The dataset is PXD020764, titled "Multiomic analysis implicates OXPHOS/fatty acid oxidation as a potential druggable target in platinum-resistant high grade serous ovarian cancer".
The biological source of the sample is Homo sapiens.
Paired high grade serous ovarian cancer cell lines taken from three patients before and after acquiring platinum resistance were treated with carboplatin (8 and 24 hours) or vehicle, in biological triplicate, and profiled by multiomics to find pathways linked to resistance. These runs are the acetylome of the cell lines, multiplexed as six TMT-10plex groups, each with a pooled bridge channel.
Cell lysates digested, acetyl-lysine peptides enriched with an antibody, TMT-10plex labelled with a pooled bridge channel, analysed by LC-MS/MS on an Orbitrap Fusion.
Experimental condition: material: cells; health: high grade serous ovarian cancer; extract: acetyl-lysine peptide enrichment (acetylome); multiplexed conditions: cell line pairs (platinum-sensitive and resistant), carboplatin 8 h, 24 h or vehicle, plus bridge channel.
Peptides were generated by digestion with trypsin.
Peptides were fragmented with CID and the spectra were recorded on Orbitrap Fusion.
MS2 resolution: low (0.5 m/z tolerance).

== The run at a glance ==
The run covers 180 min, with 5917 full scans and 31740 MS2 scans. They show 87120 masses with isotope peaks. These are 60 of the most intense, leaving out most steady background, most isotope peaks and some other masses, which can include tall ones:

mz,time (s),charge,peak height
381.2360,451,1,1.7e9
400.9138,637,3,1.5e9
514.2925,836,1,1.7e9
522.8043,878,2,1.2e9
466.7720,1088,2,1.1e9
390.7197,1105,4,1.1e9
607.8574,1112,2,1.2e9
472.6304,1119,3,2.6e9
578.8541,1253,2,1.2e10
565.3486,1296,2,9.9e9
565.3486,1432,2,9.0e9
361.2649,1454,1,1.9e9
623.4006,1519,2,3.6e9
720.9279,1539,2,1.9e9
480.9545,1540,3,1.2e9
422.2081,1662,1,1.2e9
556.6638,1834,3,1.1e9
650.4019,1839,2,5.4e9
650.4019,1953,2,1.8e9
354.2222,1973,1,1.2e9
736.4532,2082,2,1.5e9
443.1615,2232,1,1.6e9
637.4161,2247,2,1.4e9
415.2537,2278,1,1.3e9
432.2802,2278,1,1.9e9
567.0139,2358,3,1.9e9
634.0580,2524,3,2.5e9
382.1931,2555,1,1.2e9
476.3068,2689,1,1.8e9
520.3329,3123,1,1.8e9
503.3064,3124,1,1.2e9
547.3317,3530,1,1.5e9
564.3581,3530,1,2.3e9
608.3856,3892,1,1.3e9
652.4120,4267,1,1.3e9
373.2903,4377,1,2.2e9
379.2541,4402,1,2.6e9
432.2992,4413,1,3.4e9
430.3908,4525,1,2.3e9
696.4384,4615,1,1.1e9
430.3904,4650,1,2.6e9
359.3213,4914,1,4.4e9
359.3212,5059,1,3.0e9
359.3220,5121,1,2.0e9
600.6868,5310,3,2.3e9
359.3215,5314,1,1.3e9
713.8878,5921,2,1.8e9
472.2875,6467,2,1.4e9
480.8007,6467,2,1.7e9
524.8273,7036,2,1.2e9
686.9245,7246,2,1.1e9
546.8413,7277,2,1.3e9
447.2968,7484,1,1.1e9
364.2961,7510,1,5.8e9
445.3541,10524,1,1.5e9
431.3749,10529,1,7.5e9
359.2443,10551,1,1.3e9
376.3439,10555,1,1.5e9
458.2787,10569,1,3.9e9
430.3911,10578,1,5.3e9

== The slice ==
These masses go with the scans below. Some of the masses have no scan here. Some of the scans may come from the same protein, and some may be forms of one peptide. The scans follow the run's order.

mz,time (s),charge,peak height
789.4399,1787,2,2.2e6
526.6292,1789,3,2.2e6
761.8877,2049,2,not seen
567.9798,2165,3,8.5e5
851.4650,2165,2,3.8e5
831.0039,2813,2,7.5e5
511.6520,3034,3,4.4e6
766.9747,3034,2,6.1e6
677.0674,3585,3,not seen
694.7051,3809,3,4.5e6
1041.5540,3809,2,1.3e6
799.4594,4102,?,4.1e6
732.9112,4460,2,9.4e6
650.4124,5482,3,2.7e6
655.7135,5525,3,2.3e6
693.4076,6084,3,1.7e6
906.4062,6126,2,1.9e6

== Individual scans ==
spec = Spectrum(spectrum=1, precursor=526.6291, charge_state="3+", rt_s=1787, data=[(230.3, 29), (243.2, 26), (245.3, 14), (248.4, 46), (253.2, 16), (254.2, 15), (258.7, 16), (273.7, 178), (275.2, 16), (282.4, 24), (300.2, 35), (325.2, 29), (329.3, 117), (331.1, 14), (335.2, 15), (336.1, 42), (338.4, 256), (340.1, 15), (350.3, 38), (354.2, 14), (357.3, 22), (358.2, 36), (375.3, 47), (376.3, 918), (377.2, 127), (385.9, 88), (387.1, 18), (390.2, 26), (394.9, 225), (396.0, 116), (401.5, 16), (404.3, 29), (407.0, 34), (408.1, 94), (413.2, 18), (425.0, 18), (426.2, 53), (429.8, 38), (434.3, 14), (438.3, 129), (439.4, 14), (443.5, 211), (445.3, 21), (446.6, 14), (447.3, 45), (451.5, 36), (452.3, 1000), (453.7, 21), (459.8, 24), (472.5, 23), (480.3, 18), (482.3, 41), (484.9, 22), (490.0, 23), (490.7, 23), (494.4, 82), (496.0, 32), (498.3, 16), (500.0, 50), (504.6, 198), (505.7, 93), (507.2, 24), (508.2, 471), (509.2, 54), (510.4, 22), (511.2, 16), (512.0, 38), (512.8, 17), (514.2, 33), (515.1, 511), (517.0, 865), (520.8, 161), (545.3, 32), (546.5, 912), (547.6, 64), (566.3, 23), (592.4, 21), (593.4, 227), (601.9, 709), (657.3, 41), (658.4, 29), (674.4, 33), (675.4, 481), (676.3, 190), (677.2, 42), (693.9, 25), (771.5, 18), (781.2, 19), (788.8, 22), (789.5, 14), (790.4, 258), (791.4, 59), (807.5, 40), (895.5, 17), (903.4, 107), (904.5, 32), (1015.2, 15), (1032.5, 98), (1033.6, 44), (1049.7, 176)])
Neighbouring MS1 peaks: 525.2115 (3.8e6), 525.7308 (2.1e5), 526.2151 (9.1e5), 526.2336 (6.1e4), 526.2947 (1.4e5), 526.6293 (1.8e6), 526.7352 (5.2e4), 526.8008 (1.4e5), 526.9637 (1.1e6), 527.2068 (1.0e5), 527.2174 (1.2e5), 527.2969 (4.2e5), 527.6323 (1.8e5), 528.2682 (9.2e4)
Sequence: (tmt)-QSAC(cam)NLEK(ac)K(tmt) 0.99
Protein: Myosin-9 (MYH9, P35579)
Labelled peaks:
  376.3 y(1)
  546.5 y(2)
  273.7 y(2) 2+
  675.4 y(3)
  338.4 y(3) 2+
  394.9 y(4) 2+
  445.3 b(2)
  790.4 b(5)
  903.4 b(6)
  1032.5 b(7)
  517.0 b(7) 2+
  601.9 b(8) 2+
  385.9 y(4)-H2O 2+
  443.5 b(6)-H2O 2+ or y(5)-NH3 2+
  520.8 prec-H2O 3+
  377.2 y(1) iso1
  547.6 y(2) iso1
  791.4 b(5) iso1
  904.5 b(6) iso1
  1033.6 b(7) iso1

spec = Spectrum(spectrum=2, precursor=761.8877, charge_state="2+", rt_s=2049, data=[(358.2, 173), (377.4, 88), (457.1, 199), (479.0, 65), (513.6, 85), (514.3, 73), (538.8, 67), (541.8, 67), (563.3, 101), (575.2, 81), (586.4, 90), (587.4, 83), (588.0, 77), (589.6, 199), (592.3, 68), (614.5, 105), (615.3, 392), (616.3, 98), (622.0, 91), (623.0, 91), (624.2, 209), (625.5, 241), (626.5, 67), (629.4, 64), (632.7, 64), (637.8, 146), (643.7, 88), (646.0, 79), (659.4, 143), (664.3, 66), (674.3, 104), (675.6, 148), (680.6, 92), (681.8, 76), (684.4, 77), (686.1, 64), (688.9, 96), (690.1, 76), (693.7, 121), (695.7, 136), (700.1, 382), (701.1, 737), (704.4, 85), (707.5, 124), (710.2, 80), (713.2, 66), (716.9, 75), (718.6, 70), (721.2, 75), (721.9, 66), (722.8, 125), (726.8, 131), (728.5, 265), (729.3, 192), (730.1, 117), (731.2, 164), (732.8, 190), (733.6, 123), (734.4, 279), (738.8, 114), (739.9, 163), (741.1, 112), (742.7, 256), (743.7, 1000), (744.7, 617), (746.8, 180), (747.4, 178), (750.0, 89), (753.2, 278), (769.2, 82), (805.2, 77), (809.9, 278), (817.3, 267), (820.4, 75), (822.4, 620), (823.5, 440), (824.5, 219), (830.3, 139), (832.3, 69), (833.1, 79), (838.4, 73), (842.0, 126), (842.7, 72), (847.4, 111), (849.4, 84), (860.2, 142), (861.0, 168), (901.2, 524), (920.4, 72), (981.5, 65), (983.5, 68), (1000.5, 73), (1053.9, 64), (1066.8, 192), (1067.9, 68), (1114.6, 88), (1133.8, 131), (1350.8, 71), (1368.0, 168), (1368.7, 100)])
Sequence: (tmt)-QVEDEK(ac)NSFR 0.99
Protein: Myosin-9 (MYH9, P35579)
Labelled peaks:
  822.4 y(6)
  358.2 b(1)
  586.4 b(3)
  701.1 b(4)
  830.3 b(5)
  1000.5 b(6)
  1114.6 b(7)
  920.4 y(7)-NH3
  684.4 b(4)-NH3
  983.5 b(6)-NH3
  753.2 prec-H2O 2+

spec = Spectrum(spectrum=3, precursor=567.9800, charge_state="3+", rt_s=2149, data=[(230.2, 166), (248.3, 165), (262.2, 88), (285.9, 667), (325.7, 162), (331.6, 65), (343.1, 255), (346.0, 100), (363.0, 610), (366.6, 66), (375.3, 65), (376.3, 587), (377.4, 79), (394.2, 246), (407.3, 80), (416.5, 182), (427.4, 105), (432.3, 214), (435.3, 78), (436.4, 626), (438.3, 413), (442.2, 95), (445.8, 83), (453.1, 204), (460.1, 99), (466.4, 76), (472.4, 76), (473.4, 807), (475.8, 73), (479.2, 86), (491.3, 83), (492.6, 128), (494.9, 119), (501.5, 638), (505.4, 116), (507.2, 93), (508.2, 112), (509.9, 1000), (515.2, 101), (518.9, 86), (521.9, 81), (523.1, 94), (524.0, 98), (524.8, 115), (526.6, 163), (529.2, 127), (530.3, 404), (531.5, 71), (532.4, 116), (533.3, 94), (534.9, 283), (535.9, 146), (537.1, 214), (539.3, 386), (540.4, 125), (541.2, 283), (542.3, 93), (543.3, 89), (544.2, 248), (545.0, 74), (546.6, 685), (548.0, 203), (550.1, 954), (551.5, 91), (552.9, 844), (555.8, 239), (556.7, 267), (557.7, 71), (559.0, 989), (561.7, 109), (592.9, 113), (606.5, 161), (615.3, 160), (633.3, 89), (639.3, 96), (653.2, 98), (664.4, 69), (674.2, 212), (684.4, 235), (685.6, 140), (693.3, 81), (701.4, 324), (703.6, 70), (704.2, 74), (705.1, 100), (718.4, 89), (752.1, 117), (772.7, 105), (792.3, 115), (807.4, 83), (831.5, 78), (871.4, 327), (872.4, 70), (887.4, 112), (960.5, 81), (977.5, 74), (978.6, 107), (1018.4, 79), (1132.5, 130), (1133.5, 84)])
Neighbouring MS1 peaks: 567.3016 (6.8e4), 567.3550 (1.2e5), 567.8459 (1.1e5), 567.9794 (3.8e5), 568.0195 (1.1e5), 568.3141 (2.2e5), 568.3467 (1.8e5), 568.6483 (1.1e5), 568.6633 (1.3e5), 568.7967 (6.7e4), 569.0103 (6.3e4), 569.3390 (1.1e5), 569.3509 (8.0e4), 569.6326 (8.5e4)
Sequence: (tmt)-DDIQK(ac)M(ox)NPPK(tmt) 0.99
Protein: Myosin-9 (MYH9, P35579) (or a close relative)
Labelled peaks:
  376.3 y(1)
  473.4 y(2)
  285.9 y(3) 2+
  684.4 y(4)
  831.5 y(5)
  416.5 y(5) 2+
  501.5 y(6) 2+
  460.1 b(2)
  701.4 b(4)
  871.4 b(5)
  436.4 b(5) 2+
  1018.4 b(6)
  509.9 b(6) 2+
  1132.5 b(7)
  615.3 b(8) 2+
  442.2 b(2)-H2O
  432.3 a(2)
  377.4 y(1) iso1
  872.4 b(5) iso1
  1133.5 b(7) iso1

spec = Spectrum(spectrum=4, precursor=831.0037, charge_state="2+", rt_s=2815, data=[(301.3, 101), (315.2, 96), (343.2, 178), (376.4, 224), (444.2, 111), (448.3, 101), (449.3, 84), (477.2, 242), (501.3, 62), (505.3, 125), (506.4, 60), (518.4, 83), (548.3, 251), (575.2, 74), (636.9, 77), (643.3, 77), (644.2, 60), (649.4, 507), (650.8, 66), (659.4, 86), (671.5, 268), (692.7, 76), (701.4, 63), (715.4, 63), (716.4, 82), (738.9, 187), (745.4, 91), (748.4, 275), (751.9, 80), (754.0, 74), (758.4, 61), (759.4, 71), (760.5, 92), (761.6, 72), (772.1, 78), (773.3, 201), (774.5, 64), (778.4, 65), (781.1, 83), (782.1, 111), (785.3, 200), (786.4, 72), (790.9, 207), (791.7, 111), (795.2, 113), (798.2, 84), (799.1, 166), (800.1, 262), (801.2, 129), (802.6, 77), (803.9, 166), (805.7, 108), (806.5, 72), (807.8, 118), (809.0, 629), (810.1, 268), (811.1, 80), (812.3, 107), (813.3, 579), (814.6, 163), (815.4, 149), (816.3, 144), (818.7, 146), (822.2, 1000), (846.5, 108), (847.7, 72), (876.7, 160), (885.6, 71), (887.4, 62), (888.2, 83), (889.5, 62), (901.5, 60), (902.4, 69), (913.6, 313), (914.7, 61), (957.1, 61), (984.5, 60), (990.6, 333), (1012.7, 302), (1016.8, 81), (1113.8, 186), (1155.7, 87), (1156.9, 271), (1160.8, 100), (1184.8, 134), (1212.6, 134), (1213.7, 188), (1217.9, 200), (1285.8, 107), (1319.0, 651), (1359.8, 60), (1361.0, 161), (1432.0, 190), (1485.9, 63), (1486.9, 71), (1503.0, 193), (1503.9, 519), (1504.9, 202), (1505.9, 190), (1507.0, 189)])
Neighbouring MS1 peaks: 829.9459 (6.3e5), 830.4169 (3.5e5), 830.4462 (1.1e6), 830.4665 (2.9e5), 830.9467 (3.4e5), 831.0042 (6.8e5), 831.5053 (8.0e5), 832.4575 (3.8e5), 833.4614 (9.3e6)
Sequence: (tmt)-ITGK(ac)NQVTATK(tmt) 0.99
Protein: Dihydrolipoyl dehydrogenase, mitochondrial (DLD, P09622)
Labelled peaks:
  376.4 y(1)
  477.2 y(2)
  548.3 y(3)
  649.4 y(4)
  748.4 y(5)
  876.7 y(6)
  990.6 y(7)
  1160.8 y(8)
  1217.9 y(9)
  1319.0 y(10)
  343.2 b(1)
  444.2 b(2)
  501.3 b(3)
  671.5 b(4)
  785.3 b(5)
  913.6 b(6)
  1012.7 b(7)
  1113.8 b(8)
  1184.8 b(9)
  1285.8 b(10)
  315.2 a(1)
  885.6 a(6)
  822.2 prec-H2O 2+
  786.4 b(5) iso1
  914.7 b(6) iso1

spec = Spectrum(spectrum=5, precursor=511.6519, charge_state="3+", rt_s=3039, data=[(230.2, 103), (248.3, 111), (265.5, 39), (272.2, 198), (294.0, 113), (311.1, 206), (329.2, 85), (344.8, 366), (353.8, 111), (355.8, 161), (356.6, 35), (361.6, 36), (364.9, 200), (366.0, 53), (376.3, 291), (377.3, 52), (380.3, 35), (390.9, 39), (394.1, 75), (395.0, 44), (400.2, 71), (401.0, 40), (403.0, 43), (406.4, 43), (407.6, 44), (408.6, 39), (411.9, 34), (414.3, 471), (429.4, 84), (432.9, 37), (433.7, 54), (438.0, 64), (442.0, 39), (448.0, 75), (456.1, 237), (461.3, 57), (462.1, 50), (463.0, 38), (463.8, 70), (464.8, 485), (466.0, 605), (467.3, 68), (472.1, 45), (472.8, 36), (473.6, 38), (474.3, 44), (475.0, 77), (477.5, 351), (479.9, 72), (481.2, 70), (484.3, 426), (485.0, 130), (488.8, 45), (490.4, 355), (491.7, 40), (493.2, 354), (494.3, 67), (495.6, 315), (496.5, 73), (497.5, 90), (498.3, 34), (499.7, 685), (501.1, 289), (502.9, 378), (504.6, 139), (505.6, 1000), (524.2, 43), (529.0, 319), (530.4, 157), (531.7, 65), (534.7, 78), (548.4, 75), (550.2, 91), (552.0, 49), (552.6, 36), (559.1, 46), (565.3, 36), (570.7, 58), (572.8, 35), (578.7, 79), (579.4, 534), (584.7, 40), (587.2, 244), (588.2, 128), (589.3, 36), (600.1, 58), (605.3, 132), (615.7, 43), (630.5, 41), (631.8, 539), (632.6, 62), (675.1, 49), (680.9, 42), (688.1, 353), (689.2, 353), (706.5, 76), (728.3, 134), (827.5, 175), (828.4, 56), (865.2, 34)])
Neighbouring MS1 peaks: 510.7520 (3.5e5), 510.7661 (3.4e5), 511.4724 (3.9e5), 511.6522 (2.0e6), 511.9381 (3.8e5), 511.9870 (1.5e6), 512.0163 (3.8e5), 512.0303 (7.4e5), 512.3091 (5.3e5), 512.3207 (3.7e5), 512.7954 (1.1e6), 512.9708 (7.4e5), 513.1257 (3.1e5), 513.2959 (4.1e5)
Sequence: (tmt)-LNTK(ac)VTGATK(tmt) 0.95
Protein: Dihydrolipoyl dehydrogenase, mitochondrial (DLD, P09622)
Labelled peaks:
  376.3 y(1)
  477.5 y(2)
  548.4 y(3)
  605.3 y(4)
  706.5 y(5)
  353.8 y(5) 2+
  728.3 b(4)
  364.9 b(4) 2+
  827.5 b(5)
  414.3 b(5) 2+
  464.8 b(6) 2+
  493.2 b(7) 2+
  529.0 b(8) 2+
  579.4 b(9) 2+
  429.4 a(2)
  505.6 prec-H2O 3+
  377.3 y(1) iso1
  828.4 b(5) iso1

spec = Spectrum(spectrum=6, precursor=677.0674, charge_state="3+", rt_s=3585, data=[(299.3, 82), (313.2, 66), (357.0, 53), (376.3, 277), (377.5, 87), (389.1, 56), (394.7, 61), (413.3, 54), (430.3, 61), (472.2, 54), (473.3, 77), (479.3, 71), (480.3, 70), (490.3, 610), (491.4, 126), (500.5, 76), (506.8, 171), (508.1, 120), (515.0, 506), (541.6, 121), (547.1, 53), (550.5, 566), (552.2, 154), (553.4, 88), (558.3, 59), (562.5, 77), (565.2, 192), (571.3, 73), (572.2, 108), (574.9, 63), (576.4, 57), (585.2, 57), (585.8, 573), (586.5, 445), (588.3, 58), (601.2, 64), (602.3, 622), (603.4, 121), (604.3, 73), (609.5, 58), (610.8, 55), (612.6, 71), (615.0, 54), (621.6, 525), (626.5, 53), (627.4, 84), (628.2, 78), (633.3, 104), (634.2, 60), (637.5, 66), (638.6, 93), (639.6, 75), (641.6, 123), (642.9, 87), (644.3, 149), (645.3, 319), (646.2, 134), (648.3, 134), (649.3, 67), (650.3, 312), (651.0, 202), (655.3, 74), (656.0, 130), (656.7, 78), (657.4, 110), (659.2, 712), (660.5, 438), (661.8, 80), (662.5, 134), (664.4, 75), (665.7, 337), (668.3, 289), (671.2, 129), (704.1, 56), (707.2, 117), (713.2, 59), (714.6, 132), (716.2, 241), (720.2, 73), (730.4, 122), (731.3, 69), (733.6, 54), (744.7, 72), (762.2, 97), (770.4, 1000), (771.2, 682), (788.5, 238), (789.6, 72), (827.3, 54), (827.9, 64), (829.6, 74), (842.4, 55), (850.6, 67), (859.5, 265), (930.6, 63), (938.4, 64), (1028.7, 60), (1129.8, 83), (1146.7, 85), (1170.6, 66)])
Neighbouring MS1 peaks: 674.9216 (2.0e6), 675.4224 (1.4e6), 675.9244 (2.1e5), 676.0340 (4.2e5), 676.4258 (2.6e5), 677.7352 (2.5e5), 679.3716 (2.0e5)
Sequence: (tmt)-ALSAVSAQAAAAQK(ac)NK(tmt) 0.99
Protein: Transcription initiation factor TFIID subunit 4 (TAF4, O00268)
Labelled peaks:
  376.3 y(1)
  490.3 y(2)
  788.5 y(4)
  859.5 y(5)
  930.6 y(6)
  829.6 b(7)
  479.3 b(8) 2+
  1028.7 b(9)
  515.0 b(9) 2+
  550.5 b(10) 2+
  1170.6 b(11)
  585.8 b(11) 2+
  621.6 b(12) 2+
  770.4 b(14) 2+ or y(4)-H2O
  377.5 y(1) iso1
  491.4 y(2) iso1
  789.6 y(4) iso1

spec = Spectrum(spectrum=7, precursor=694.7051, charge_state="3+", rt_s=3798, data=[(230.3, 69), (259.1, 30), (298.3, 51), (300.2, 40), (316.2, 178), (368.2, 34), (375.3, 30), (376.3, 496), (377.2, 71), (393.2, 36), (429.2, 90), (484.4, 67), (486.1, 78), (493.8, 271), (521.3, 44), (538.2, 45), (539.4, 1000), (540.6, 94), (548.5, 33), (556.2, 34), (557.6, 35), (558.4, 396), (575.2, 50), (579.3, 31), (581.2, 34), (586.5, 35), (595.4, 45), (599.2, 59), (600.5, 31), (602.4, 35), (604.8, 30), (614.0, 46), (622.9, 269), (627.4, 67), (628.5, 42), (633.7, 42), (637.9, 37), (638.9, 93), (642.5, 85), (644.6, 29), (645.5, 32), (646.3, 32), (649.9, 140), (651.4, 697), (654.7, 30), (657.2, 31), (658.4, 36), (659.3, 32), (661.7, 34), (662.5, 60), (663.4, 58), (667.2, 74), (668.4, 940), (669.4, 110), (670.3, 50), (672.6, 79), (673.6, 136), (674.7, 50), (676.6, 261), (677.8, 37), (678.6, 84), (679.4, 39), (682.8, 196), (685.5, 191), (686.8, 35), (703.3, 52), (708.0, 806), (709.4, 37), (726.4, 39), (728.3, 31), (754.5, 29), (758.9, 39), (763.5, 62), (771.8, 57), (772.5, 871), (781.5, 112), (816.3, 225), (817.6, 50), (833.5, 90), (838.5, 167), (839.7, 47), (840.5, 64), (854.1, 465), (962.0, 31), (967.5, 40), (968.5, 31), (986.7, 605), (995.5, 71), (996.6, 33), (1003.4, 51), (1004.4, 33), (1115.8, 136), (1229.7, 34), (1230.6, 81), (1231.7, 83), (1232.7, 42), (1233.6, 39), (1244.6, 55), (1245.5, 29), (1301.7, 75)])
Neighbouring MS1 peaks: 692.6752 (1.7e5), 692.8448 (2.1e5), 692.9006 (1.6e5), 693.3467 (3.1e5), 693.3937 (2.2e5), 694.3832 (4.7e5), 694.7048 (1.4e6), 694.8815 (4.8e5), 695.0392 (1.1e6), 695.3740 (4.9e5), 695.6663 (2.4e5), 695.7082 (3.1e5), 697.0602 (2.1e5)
Sequence: (tmt)-SEEQLK(ac)EEGIEYK(tmt) 0.99
Protein: Dihydrolipoyl dehydrogenase, mitochondrial (DLD, P09622)
Labelled peaks:
  376.3 y(1)
  539.4 y(2)
  668.4 y(3)
  781.5 y(4)
  838.5 y(5)
  967.5 y(6)
  484.4 y(6) 2+
  754.5 y(10) 2+
  703.3 b(4)
  816.3 b(5)
  986.7 b(6)
  493.8 b(6) 2+
  558.4 b(7) 2+
  1244.6 b(8)
  622.9 b(8) 2+
  1301.7 b(9)
  651.4 b(9) 2+
  708.0 b(10) 2+
  772.5 b(11) 2+
  854.1 b(12) 2+
  429.2 b(2)-NH3
  642.5 b(9)-H2O 2+
  377.2 y(1) iso1
  669.4 y(3) iso1
  1245.5 b(8) iso1

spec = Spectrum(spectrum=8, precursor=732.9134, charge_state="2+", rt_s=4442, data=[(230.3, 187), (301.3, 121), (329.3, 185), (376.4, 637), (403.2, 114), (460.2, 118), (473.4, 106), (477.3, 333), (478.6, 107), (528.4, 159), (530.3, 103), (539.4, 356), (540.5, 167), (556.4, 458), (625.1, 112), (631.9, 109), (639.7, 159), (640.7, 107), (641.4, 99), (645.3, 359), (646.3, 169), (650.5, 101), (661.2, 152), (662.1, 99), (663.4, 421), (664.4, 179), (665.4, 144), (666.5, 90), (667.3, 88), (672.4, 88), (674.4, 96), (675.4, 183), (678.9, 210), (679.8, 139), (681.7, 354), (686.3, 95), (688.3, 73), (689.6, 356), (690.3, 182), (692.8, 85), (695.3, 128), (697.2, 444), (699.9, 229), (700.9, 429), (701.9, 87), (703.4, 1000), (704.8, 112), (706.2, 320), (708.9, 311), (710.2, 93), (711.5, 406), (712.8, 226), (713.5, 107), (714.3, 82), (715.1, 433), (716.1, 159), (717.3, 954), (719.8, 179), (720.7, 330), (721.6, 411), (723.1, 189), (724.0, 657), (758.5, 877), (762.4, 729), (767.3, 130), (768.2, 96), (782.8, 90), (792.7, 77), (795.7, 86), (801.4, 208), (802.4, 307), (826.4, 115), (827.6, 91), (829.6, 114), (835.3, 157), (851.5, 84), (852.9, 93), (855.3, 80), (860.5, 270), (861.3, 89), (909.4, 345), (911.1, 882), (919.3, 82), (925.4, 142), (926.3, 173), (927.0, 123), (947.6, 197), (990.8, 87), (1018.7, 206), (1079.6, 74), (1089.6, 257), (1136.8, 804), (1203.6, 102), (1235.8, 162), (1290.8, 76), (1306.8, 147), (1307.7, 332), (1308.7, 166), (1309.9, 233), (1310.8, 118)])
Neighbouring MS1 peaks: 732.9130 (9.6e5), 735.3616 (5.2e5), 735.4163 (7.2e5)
Sequence: (tmt)-VGK(ac)FPFAANSR 0.99
Protein: Dihydrolipoyl dehydrogenase, mitochondrial (DLD, P09622)
Labelled peaks:
  376.4 y(3)
  762.4 y(7)
  909.4 y(8)
  1079.6 y(9)
  1136.8 y(10)
  329.3 b(1)
  556.4 b(3)
  703.4 b(4)
  947.6 b(6)
  1018.7 b(7)
  1089.6 b(8)
  1203.6 b(9)
  1290.8 b(10)
  539.4 b(3)-NH3
  686.3 b(4)-NH3
  301.3 a(1)
  528.4 a(3)
  675.4 a(4)
  724.0 prec-H2O 2+

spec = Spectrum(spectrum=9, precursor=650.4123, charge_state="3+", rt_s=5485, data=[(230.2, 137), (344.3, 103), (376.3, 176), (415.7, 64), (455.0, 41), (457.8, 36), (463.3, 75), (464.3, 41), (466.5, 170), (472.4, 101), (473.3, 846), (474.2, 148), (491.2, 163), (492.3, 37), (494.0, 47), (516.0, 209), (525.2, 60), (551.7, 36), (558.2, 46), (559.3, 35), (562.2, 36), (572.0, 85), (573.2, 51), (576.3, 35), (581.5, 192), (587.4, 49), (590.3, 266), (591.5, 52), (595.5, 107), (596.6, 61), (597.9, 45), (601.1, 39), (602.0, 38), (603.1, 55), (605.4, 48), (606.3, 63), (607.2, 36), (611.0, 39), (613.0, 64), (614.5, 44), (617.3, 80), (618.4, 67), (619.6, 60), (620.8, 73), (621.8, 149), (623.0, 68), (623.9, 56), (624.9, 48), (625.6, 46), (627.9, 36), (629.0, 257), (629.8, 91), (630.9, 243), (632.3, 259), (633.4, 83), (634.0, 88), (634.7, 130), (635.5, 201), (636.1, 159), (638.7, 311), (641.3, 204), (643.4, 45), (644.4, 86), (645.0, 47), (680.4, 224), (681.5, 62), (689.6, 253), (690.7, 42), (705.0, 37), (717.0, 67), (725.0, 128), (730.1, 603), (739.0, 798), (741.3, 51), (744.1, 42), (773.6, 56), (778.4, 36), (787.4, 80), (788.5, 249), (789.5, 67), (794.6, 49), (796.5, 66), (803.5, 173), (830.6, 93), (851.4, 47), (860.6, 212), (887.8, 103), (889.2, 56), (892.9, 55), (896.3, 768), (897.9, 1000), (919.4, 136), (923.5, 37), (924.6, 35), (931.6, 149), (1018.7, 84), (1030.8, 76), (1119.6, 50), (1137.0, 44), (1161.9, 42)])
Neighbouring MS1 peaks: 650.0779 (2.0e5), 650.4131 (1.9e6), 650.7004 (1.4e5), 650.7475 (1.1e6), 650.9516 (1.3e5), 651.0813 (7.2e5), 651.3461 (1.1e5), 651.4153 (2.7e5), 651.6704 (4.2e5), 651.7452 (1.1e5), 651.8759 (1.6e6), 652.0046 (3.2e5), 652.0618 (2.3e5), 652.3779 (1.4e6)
Sequence: (tmt)-NFVVVMVTK(tmt)PK(tmt) 0.99
Protein: UV excision repair protein RAD23 homolog B (RAD23B, P54727)
Labelled peaks:
  376.3 y(1)
  473.3 y(2)
  830.6 y(3)
  931.6 y(4)
  466.5 y(4) 2+
  516.0 y(5) 2+
  581.5 y(6) 2+
  630.9 y(7) 2+
  680.4 y(8) 2+
  730.1 y(9) 2+
  803.5 y(10) 2+
  491.2 b(2)
  590.3 b(3)
  788.5 b(5)
  919.4 b(6)
  1119.6 b(8)
  739.0 b(9) 2+
  463.3 a(2)
  344.3 b(1) or y(5) 3+
  644.4 prec-H2O 3+
  492.3 b(2) iso1
  789.5 b(5) iso1

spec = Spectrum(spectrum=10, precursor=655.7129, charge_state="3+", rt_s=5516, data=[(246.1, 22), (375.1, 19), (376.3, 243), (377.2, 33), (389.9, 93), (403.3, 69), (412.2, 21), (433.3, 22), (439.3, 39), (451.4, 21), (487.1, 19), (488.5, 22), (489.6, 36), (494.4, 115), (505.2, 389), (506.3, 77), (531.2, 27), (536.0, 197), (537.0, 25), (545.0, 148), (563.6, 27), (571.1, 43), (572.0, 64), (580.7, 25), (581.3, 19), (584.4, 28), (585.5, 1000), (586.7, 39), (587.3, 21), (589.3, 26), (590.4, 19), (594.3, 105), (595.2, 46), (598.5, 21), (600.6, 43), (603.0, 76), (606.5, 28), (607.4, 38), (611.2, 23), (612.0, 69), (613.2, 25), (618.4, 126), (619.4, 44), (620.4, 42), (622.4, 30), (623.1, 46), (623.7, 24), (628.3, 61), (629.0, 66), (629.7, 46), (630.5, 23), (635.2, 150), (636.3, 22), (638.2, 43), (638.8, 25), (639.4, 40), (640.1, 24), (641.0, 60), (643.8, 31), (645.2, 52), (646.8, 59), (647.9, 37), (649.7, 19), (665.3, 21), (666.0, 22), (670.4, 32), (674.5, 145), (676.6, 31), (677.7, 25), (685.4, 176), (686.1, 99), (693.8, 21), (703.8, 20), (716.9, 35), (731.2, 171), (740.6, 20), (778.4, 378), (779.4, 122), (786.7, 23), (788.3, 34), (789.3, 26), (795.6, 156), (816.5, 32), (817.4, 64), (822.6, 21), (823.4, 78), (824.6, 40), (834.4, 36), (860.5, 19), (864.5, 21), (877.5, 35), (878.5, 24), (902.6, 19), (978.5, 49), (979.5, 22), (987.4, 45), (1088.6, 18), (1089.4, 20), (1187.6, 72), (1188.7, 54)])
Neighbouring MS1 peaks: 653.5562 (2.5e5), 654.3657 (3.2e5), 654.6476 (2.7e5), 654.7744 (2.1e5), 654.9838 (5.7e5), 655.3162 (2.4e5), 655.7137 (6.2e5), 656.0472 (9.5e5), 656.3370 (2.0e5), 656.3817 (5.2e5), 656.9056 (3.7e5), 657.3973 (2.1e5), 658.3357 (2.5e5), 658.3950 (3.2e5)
Sequence: (tmt)-AAQLGFK(ac)TVC(cam)IEK(tmt) 0.99
Protein: Dihydrolipoyl dehydrogenase, mitochondrial (DLD, P09622)
Labelled peaks:
  376.3 y(1)
  505.2 y(2)
  618.4 y(3)
  778.4 y(4)
  389.9 y(4) 2+
  877.5 y(5)
  978.5 y(6)
  670.4 b(5)
  817.4 b(6)
  494.4 b(7) 2+
  1088.6 b(8)
  545.0 b(8) 2+
  1187.6 b(9)
  594.3 b(9) 2+
  674.5 b(10) 2+
  731.2 b(11) 2+
  795.6 b(12) 2+
  536.0 b(8)-H2O 2+
  585.5 b(9)-H2O 2+
  377.2 y(1) iso1
  506.3 y(2) iso1
  619.4 y(3) iso1
  779.4 y(4) iso1
  878.5 y(5) iso1
  979.5 y(6) iso1
  1188.7 b(9) iso1

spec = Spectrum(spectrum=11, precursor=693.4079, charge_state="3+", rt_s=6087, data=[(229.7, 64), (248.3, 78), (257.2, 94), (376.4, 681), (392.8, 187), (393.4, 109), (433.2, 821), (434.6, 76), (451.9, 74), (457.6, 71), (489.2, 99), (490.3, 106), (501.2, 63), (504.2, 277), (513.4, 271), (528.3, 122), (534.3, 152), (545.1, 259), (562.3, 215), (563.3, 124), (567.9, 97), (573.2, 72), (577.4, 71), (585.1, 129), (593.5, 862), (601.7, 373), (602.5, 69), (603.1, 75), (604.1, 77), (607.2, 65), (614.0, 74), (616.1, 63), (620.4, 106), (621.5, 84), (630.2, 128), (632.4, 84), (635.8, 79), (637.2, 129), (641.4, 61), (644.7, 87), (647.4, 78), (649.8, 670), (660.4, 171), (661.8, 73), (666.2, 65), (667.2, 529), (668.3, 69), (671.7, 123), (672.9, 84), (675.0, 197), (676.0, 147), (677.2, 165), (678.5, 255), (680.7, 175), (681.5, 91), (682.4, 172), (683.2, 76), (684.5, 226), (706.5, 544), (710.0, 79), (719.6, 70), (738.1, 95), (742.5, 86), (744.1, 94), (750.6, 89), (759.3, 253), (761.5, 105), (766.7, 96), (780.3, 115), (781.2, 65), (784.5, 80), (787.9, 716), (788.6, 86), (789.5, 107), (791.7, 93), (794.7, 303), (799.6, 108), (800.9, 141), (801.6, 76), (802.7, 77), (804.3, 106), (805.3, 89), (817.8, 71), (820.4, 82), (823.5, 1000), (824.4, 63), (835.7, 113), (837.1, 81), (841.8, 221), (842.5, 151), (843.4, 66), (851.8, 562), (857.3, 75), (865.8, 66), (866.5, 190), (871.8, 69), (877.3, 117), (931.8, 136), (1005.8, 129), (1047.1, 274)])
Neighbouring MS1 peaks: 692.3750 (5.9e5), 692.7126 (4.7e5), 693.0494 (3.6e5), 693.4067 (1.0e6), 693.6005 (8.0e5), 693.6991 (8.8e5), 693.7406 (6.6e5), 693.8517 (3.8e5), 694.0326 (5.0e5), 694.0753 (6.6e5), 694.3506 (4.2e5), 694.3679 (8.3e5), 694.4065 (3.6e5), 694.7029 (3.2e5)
Sequence: (tmt)-DAFPVAGQK(ac)LIYAGK(tmt) 0.99
Protein: UV excision repair protein RAD23 homolog B (RAD23B, P54727) (or a close relative)
Labelled peaks:
  433.2 y(2)
  504.2 y(3)
  667.2 y(4)
  780.3 y(5)
  660.4 y(10) 2+
  710.0 y(11) 2+
  759.3 b(5)
  593.5 b(9) 2+
  649.8 b(10) 2+
  706.5 b(11) 2+
  787.9 b(12) 2+
  823.5 b(13) 2+
  851.8 b(14) 2+
  545.1 b(3)-H2O
  668.3 y(4) iso1
  781.2 y(5) iso1

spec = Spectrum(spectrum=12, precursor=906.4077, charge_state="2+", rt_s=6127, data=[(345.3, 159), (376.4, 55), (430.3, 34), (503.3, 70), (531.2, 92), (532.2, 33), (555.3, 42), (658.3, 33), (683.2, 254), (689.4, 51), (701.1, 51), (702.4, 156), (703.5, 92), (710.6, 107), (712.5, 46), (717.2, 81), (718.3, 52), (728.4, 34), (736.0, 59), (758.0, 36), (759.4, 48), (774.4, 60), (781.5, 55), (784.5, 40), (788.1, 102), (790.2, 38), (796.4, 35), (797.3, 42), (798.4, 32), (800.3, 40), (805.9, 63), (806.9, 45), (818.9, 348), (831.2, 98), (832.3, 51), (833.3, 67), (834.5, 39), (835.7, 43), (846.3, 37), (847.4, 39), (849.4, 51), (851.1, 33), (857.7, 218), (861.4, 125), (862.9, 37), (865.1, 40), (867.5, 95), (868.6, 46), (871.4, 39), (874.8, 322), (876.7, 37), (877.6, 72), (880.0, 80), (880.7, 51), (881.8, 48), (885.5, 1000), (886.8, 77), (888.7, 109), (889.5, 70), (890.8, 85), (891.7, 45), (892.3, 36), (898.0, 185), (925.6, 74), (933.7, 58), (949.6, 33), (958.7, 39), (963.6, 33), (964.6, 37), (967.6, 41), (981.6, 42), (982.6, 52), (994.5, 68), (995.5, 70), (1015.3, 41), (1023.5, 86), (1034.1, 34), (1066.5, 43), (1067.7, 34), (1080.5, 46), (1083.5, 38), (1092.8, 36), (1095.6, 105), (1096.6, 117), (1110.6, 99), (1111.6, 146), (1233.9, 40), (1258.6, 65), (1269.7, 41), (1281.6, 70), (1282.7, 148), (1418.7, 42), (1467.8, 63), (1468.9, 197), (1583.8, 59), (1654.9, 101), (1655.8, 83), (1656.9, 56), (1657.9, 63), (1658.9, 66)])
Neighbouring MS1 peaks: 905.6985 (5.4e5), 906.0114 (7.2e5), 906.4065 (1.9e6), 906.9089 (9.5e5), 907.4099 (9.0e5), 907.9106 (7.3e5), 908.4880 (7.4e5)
Sequence: (tmt)-DWWTYEFC(cam)YGR 0.99
Protein: Protein OS-9 (OS9, Q13438)
Labelled peaks:
  555.3 y(4)
  702.4 y(5)
  831.2 y(6)
  994.5 y(7)
  1095.6 y(8)
  1281.6 y(9)
  1467.8 y(10)
  345.3 b(1)
  531.2 b(2)
  717.2 b(3)
  818.9 b(4)
  981.6 b(5)
  1110.6 b(6)
  800.3 b(4)-H2O
  963.6 b(5)-H2O
  503.3 a(2)
  689.4 a(3)
  532.2 b(2) iso1
  703.5 y(5) iso1
  832.3 y(6) iso1

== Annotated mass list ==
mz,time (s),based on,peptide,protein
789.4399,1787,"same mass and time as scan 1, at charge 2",(tmt)-QSAC(cam)NLEK(ac)K(tmt),MYH9
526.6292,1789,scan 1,(tmt)-QSAC(cam)NLEK(ac)K(tmt),MYH9
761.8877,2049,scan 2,(tmt)-QVEDEK(ac)NSFR,MYH9
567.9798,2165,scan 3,(tmt)-DDIQK(ac)M(ox)NPPK(tmt),MYH9 (or a close relative)
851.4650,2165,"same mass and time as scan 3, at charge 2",(tmt)-DDIQK(ac)M(ox)NPPK(tmt),MYH9 (or a close relative)
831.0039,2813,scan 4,(tmt)-ITGK(ac)NQVTATK(tmt),DLD
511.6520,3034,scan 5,(tmt)-LNTK(ac)VTGATK(tmt),DLD
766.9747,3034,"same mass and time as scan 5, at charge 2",(tmt)-LNTK(ac)VTGATK(tmt),DLD
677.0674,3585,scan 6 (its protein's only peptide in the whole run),(tmt)-ALSAVSAQAAAAQK(ac)NK(tmt),TAF4 (rests on one peptide)
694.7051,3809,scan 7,(tmt)-SEEQLK(ac)EEGIEYK(tmt),DLD
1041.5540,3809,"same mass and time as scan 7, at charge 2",(tmt)-SEEQLK(ac)EEGIEYK(tmt),DLD
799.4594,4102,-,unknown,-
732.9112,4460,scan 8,(tmt)-VGK(ac)FPFAANSR,DLD
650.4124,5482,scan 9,(tmt)-NFVVVMVTK(tmt)PK(tmt),RAD23B
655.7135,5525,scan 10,(tmt)-AAQLGFK(ac)TVC(cam)IEK(tmt),DLD
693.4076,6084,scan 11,(tmt)-DAFPVAGQK(ac)LIYAGK(tmt),RAD23B (or a close relative)
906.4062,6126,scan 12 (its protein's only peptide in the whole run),(tmt)-DWWTYEFC(cam)YGR,OS9 (rests on one peptide)

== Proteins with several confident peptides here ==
- Scans 1, 2 and 3: 3 peptides of Myosin-9 (MYH9, P35579). These scans cover residues 70-79, 1333-1342 and 1434-1442 of its 1960 residues. 1 of the peptides could also come from a close relative.
- Scans 4, 5, 7, 8 and 10: 5 peptides of Dihydrolipoyl dehydrogenase, mitochondrial (DLD, P09622). These scans cover residues 60-72, 156-166, 274-283 and 405-428 of its 509 residues.
- Scans 9 and 11: 2 peptides of UV excision repair protein RAD23 homolog B (RAD23B, P54727). These scans cover residues 37-51 and 68-78 of its 409 residues. 1 of the peptides could also come from a close relative.